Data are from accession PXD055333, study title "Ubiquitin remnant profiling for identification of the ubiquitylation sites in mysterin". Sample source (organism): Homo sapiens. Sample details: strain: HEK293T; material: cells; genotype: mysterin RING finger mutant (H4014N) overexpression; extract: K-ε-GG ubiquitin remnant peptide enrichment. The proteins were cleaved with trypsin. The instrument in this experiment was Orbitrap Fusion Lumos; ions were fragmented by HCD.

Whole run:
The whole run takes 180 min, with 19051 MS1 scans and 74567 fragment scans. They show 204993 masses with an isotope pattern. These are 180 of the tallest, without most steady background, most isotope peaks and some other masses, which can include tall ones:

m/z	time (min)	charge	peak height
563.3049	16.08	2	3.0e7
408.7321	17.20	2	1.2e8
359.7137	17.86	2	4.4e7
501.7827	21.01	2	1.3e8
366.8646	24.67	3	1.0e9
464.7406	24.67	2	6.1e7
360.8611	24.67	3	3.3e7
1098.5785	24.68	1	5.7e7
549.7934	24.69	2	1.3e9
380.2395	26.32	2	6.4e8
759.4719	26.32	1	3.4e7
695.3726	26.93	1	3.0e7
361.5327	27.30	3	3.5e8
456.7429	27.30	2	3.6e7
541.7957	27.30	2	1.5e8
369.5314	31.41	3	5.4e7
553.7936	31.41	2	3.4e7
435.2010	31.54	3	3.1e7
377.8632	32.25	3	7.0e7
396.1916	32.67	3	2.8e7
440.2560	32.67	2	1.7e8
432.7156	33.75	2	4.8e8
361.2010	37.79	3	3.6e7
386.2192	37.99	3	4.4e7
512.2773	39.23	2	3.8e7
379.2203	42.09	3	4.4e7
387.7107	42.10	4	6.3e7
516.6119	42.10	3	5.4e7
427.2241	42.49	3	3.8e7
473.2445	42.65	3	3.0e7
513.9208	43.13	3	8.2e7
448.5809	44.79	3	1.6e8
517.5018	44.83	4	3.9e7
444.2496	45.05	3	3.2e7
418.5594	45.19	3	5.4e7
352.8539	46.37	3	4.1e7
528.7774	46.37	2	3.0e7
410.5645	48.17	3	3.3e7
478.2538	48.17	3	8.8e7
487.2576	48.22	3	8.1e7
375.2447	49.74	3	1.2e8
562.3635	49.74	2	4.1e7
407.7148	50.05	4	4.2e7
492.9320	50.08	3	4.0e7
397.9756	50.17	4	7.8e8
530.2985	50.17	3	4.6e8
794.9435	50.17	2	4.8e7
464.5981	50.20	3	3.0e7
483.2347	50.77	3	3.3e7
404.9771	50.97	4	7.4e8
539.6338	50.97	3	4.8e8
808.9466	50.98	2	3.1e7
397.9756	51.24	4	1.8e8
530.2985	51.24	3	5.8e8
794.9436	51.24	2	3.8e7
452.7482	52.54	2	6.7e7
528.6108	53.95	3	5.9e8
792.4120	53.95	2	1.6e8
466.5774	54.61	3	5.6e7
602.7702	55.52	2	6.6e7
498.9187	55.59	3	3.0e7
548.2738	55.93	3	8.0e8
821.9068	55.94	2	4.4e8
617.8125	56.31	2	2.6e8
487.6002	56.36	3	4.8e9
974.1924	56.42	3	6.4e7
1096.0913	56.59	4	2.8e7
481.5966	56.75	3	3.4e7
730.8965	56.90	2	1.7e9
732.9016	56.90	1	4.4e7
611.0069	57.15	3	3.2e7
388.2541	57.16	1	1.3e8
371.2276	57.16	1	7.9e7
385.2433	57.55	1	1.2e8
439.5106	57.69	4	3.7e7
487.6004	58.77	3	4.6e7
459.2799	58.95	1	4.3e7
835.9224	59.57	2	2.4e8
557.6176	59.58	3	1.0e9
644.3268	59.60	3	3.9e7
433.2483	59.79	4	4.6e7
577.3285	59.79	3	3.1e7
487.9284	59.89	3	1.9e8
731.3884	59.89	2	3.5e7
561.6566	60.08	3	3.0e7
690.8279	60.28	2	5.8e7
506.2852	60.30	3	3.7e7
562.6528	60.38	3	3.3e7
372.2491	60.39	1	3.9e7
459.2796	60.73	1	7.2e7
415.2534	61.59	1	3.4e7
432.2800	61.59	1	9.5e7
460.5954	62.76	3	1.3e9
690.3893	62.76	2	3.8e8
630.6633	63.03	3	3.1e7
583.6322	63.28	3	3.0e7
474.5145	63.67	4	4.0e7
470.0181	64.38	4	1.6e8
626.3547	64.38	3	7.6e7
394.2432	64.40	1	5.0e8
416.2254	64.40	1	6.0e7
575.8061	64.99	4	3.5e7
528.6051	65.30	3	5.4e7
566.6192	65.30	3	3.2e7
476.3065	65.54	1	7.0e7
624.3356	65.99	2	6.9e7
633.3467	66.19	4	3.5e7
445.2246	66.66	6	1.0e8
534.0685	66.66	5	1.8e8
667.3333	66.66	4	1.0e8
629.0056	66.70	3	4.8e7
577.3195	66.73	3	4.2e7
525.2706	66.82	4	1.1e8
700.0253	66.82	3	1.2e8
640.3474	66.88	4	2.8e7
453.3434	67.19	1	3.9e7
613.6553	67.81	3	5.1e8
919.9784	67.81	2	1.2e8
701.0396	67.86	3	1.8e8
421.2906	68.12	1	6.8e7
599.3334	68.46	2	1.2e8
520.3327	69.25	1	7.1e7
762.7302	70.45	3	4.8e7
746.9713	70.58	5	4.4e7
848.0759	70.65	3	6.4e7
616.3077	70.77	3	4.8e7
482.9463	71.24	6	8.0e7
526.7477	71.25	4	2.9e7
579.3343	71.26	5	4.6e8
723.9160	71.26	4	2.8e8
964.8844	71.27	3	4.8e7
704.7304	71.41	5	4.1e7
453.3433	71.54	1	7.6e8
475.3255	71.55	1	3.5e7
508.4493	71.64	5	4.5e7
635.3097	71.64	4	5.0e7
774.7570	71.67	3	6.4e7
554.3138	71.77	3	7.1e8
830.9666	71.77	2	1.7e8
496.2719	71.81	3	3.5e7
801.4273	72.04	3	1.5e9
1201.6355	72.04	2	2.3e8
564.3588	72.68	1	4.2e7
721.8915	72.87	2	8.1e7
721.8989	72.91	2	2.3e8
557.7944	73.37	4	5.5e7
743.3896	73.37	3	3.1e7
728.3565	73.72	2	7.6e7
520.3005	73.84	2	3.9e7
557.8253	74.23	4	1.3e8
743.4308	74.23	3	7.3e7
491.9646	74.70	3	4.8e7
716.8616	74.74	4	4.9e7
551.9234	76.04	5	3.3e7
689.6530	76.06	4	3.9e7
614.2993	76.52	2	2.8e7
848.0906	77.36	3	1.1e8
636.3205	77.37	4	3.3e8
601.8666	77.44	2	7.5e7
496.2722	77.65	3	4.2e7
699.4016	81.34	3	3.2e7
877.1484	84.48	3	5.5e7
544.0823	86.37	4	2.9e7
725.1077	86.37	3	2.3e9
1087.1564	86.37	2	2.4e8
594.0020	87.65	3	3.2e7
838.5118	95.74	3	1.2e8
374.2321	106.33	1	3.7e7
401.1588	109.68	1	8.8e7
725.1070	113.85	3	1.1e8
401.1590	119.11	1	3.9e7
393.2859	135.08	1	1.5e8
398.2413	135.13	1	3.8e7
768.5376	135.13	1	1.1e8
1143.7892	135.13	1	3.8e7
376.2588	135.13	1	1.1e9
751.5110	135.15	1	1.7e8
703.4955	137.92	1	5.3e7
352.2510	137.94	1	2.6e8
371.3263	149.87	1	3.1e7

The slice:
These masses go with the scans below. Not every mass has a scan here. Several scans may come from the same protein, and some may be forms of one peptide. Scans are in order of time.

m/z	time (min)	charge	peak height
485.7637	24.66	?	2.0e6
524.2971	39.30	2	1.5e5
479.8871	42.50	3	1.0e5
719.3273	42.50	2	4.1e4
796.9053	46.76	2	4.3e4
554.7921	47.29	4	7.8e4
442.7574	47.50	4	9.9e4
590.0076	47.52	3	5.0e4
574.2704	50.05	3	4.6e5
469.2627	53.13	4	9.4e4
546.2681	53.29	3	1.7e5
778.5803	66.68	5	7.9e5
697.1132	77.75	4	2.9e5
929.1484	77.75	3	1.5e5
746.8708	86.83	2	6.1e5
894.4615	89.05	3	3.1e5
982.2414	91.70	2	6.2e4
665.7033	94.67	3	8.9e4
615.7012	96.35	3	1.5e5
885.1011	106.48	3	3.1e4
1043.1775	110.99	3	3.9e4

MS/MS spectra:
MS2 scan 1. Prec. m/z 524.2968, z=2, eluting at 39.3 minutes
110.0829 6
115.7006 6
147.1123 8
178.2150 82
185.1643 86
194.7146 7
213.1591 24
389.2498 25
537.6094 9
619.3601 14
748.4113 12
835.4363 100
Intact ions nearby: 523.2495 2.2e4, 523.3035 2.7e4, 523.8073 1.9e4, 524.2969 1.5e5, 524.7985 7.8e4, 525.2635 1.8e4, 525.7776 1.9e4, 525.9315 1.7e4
Hits:
1) LVSEMVK[GG]K (probable, 95%)
From: Serine/threonine-protein phosphatase 4 regulatory subunit 1 (PPP4R1, Q8TF05)
Fragment ions:
147.1123 y1
185.1643 a2
213.1591 b2
389.2498 y2
619.3601 y4
748.4113 y5
835.4363 y6

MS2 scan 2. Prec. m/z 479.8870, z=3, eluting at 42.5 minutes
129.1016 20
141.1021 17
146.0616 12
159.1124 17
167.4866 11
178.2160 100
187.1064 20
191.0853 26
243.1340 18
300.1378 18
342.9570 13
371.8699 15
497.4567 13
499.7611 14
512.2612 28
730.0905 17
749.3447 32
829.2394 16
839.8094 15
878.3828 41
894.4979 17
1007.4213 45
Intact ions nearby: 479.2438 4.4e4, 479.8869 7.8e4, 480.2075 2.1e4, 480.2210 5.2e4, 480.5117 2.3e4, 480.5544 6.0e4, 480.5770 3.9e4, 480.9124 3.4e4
Hits:
1) MSVIEEGDC[Carbamidomethyl]K[GG]R (probable, 90%)
From: Glycogen phosphorylase, brain form (PYGB, P11216)
Fragment ions:
191.0853 a2
300.1378 b3-H2O
749.3447 y5
878.3828 y6
1007.4213 y7

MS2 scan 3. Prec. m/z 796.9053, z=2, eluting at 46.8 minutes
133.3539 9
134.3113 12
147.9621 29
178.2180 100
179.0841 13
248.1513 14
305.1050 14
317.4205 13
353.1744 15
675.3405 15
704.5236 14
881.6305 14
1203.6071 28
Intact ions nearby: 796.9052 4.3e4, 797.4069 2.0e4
Hits:
1) FK[GG]NTEAIGNEVTR (possible, 60%)
2) anything else (possible, 40%)
From: Phosphatidylinositol 4-kinase alpha (PI4KA, P42356), if the peptide is right
Fragment ions:
675.3405 y6
1203.6071 y11

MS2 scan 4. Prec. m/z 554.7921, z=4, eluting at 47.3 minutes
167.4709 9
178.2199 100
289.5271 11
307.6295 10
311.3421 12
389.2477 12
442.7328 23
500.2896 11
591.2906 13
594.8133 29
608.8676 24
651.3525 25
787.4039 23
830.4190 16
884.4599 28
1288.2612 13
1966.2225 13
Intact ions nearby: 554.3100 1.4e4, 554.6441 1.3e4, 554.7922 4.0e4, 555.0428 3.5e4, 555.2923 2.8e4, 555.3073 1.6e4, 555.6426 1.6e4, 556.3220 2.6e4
Hits:
1) QNTTLGATQLSERPAC[Carbamidomethyl]VK[GG]K (possible, 50%)
2) QNTTLGATQLSERPAC[Carbamidomethyl]VKK[GG] (unlikely, 10%)
3) anything else (possible, 40%)
Localization is not certain.
From: Phosphatidylinositol 4-kinase alpha (PI4KA, P42356), if the peptide is right
Fragment ions under the best match:
389.2477 y2
594.8133 y9 2+
651.3525 y10 2+
787.4039 b8

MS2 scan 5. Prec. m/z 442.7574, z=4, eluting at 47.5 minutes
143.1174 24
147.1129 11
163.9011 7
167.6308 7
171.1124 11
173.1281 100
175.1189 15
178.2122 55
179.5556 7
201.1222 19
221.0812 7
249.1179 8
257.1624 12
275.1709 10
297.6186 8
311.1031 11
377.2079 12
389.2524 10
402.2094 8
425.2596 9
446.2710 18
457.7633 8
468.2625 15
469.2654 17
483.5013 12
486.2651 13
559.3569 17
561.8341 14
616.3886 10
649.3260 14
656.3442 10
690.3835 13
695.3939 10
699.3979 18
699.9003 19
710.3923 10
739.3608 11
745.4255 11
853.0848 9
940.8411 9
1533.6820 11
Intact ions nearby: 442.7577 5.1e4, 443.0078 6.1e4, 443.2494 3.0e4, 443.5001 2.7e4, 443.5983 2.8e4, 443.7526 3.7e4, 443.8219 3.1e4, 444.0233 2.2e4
Hits:
1) SLAVQRPASLEK[GG]VQK (probable, 90%)
From: Phosphatidylinositol 4-kinase alpha (PI4KA, P42356)
Fragment ions:
147.1129 y1
173.1281 a2
201.1222 b2
257.1624 y2-H2O
275.1709 y2
616.3886 y4
690.3835 y11-H2O 2+
699.3979 y11 2+
699.9003 y11 2+ 13C
745.4255 y5

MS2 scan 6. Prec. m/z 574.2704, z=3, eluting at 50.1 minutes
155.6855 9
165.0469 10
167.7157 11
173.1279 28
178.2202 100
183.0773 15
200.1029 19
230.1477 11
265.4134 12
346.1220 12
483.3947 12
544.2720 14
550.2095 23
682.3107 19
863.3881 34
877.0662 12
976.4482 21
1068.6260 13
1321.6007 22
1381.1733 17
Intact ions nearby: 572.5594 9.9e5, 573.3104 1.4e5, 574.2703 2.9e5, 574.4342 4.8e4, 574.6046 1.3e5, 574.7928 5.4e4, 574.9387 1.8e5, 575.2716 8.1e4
Hits:
1) AQTVDTEIAK[GG]HC[Carbamidomethyl]AY (probable, 90%)
From: Serine/threonine-protein phosphatase 4 regulatory subunit 1 (PPP4R1, Q8TF05)
Fragment ions:
183.0773 b2-NH3
200.1029 b2
550.2095 y4
863.3881 y6
1321.6007 y10

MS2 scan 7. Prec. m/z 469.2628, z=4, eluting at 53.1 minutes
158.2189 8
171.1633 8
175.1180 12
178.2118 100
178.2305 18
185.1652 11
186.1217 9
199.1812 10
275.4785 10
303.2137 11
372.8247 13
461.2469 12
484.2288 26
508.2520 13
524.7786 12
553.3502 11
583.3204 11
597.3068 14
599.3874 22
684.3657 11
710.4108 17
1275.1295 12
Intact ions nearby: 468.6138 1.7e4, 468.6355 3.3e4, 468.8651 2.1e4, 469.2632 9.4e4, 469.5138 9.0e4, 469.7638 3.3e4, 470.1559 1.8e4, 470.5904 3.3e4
Hits:
1) HAQFLLVNFNHIHKR (probable, 90%)
From: Phosphatidylinositol 4-kinase alpha (PI4KA, P42356)
Fragment ions:
175.1180 y1
303.2137 y2
484.2288 b4
524.7786 y8-NH3 2+
553.3502 y4
597.3068 b5
710.4108 b6

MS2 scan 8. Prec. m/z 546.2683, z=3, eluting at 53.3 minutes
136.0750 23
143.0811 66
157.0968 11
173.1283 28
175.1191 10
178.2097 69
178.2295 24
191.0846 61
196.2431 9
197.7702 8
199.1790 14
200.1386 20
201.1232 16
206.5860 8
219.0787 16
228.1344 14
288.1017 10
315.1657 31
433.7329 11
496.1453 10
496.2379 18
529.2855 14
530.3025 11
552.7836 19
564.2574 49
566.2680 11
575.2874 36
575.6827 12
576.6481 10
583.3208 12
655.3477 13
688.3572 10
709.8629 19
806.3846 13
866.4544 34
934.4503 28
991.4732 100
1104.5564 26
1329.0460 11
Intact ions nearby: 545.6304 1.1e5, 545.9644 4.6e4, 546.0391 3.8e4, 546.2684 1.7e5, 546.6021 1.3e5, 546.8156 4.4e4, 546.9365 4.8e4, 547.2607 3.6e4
Hits:
1) SMSLNIGGAK[GG]GSMNR (confident, 99%)
From: Phosphatidylinositol 4-kinase alpha (PI4KA, P42356) (or a close relative)
Fragment ions:
173.1283 internal SL-CO
175.1191 y1
191.0846 a2
200.1386 internal LN-CO
201.1232 internal SL
219.0787 b2
228.1344 internal LN
288.1017 b3-H2O
315.1657 internal SLN
496.2379 y9 2+
552.7836 y10 2+
564.2574 y5
709.8629 y13 2+
806.3846 y6
934.4503 y8
991.4732 y9
1104.5564 y10

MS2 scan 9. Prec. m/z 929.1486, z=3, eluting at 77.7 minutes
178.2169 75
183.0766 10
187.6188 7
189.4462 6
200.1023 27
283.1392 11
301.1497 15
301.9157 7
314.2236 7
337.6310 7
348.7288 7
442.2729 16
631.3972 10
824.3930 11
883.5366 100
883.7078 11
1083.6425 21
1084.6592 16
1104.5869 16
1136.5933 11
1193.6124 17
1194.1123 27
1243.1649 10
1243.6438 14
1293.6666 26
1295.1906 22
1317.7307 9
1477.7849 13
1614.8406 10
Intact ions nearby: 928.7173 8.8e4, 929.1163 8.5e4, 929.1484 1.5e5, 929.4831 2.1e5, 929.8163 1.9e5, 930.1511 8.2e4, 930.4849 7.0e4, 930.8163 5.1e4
Hits:
1) AQTVDTEIAK[GG]HC[Carbamidomethyl]AYSLPGVALTLGR (probable, 90%)
From: Serine/threonine-protein phosphatase 4 regulatory subunit 1 (PPP4R1, Q8TF05)
Fragment ions:
183.0766 b2-NH3
200.1023 b2
283.1392 b3-H2O
301.1497 b3
442.2729 y9 2+
883.5366 y9
1083.6425 y11
1193.6124 y21 2+
1194.1123 y21 2+ 13C
1293.6666 y23 2+
1477.7849 y14
1614.8406 y15

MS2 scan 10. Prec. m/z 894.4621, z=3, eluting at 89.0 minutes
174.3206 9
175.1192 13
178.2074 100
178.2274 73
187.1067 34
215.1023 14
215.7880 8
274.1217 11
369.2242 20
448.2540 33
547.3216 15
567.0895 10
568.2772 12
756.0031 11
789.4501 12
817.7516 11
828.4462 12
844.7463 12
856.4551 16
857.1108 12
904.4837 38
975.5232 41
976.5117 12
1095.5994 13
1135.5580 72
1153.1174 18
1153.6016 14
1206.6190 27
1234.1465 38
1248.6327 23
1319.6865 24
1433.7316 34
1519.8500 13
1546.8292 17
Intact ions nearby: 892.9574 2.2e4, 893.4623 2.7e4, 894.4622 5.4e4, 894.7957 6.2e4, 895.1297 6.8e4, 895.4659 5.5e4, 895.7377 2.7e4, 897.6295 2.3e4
Hits:
1) DVYDYLRPIALNLC[Carbamidomethyl]ADK[GG]VSSVR (confident, 99%)
From: Serine/threonine-protein phosphatase 4 regulatory subunit 1 (PPP4R1, Q8TF05)
Fragment ions:
175.1192 y1
187.1067 a2
215.1023 b2
274.1217 internal LC[Carbamidomethyl]
448.2540 y4
547.3216 y5
568.2772 y9 2+
789.4501 y6
904.4837 y7
975.5232 y8
1135.5580 b9
1206.6190 b10
1234.1465 y20 2+
1248.6327 y10
1319.6865 b11
1433.7316 b12
1546.8292 b13

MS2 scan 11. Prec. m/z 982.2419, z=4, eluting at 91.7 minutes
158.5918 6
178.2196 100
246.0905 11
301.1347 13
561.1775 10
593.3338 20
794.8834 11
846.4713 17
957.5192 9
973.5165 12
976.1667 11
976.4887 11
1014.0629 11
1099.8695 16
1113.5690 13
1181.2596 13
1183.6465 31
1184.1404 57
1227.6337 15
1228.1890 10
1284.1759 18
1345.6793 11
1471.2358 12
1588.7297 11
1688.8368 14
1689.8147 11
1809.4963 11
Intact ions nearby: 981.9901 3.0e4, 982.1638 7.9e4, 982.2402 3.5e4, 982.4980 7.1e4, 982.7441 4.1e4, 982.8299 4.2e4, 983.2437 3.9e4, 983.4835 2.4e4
Hits:
1) LKQLC[Carbamidomethyl]VNEPFEETEEKWLSSLENTRWLEYVR (possible, 55%)
2) anything else (possible, 45%)
From: Myotubularin-related protein 10 (MTMR10, Q9NXD2), if the peptide is right
Fragment ions:
794.8834 b13 2+
976.4887 y15 2+
1345.6793 b22 2+
1471.2358 y23 2+

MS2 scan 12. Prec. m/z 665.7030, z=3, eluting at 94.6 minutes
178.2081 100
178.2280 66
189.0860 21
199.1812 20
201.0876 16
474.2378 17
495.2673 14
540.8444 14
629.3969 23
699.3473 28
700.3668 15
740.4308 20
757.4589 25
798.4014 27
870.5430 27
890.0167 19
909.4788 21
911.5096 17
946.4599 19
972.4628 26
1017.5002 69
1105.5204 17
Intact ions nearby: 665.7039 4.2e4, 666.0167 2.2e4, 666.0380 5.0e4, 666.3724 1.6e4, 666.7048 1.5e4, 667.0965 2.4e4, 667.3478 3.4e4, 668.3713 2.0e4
Hits:
1) DTPK[GG]VMEPILQILQQK (probable, 90%)
From: Phosphatidylinositol 4-kinase alpha (PI4KA, P42356)
Fragment ions:
189.0860 a2
540.8444 y9 2+
629.3969 y5
699.3473 internal PK[GG]VME
740.4308 y6-NH3
757.4589 y6
870.5430 y7
890.0167 y14 2+

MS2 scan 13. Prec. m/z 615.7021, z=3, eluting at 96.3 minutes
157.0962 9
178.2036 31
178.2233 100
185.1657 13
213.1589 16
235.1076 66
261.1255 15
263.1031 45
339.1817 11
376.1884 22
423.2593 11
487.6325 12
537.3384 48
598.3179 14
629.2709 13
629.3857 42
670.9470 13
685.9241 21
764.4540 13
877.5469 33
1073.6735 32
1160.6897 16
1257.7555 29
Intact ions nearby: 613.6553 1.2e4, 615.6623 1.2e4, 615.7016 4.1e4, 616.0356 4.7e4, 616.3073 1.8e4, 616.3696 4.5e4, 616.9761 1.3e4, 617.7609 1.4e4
Hits:
1) DFLVIPSPVLVK[GG]LYK (confident, 98%)
From: Phosphatidylinositol 4-kinase alpha (PI4KA, P42356)
Fragment ions:
185.1657 internal LV-CO
213.1589 internal LV
235.1076 a2
263.1031 b2
376.1884 b3
423.2593 y3
537.3384 y8 2+
629.3857 y10 2+
685.9241 y11 2+
764.4540 y5
877.5469 y6
1073.6735 y8
1160.6897 y9
1257.7555 y10

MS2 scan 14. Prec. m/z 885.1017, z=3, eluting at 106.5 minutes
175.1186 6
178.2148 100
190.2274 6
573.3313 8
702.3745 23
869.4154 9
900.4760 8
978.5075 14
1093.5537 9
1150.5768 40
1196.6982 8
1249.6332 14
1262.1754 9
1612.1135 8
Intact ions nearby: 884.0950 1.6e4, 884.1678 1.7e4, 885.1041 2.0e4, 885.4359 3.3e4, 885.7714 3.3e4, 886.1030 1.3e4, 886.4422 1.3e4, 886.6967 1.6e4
Hits:
1) APNDFK[GG]LQDFNVGDYIEAVLDR (probable, 90%)
From: Glycogen phosphorylase, brain form (PYGB, P11216)
Fragment ions:
175.1186 y1
573.3313 y5
702.3745 y6
978.5075 y8
1093.5537 y9
1150.5768 y10
1249.6332 y11

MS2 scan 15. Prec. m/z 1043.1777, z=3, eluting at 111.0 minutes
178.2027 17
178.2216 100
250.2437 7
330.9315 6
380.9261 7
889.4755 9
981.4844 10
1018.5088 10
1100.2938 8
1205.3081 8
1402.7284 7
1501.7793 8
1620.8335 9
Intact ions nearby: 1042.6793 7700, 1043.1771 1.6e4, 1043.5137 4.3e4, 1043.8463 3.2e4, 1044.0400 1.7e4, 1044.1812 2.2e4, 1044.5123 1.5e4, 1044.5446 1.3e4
Hits:
1) ANPEGLC[Carbamidomethyl]YGLFGDLAFAAK[GG]ESLVAAESGR (possible, 60%)
2) anything else (possible, 40%)
From: GATOR2 complex protein WDR24 (WDR24, Q96S15), if the peptide is right
Fragment ions:
889.4755 y9
981.4844 y27 3+
1018.5088 y10
1402.7284 y13
1620.8335 y15

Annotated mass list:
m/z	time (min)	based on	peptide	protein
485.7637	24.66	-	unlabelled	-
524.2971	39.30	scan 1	LVSEMVK[GG]K	PPP4R1
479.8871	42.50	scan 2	MSVIEEGDC[Carbamidomethyl]K[GG]R	PYGB
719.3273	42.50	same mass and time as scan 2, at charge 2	MSVIEEGDC[Carbamidomethyl]K[GG]R	PYGB
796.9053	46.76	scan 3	FK[GG]NTEAIGNEVTR (uncertain)	PI4KA, if the peptide is right
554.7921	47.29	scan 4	QNTTLGATQLSERPAC[Carbamidomethyl]VK[GG]K (only a guess)	PI4KA, if the peptide is right
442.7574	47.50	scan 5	SLAVQRPASLEK[GG]VQK	PI4KA
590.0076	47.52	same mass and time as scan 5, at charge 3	SLAVQRPASLEK[GG]VQK	PI4KA
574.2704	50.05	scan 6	AQTVDTEIAK[GG]HC[Carbamidomethyl]AY	PPP4R1
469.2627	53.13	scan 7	HAQFLLVNFNHIHKR	PI4KA
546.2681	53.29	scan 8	SMSLNIGGAK[GG]GSMNR	PI4KA (or a close relative)
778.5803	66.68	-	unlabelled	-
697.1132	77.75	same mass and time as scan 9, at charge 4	AQTVDTEIAK[GG]HC[Carbamidomethyl]AYSLPGVALTLGR	PPP4R1
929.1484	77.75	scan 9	AQTVDTEIAK[GG]HC[Carbamidomethyl]AYSLPGVALTLGR	PPP4R1
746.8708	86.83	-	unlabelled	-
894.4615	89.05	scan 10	DVYDYLRPIALNLC[Carbamidomethyl]ADK[GG]VSSVR	PPP4R1
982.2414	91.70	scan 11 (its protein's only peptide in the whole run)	LKQLC[Carbamidomethyl]VNEPFEETEEKWLSSLENTRWLEYVR (uncertain)	MTMR10, if the peptide is right (rests on one peptide)
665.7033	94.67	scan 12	DTPK[GG]VMEPILQILQQK	PI4KA
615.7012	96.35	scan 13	DFLVIPSPVLVK[GG]LYK	PI4KA
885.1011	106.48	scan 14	APNDFK[GG]LQDFNVGDYIEAVLDR	PYGB
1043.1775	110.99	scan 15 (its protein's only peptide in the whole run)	ANPEGLC[Carbamidomethyl]YGLFGDLAFAAK[GG]ESLVAAESGR (uncertain)	WDR24, if the peptide is right (rests on one peptide)

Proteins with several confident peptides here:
- Scans 1, 6, 9 and 10: 4 peptides of Serine/threonine-protein phosphatase 4 regulatory subunit 1 (PPP4R1, Q8TF05). These scans cover residues 634-658, 777-798 and 804-811 of its 950 residues.
- Scans 2 and 14: 2 peptides of Glycogen phosphorylase, brain form (PYGB, P11216). These scans cover residues 249-270 and 429-439 of its 843 residues.
- Scans 5, 7, 8, 12 and 13: 5 peptides of Phosphatidylinositol 4-kinase alpha (PI4KA, P42356). These scans cover residues 41-55, 509-523, 629-644, 967-981 and 1327-1341 of its 2102 residues. 1 of the peptides could also come from a close relative. Scans 3 and 4 may belong here too.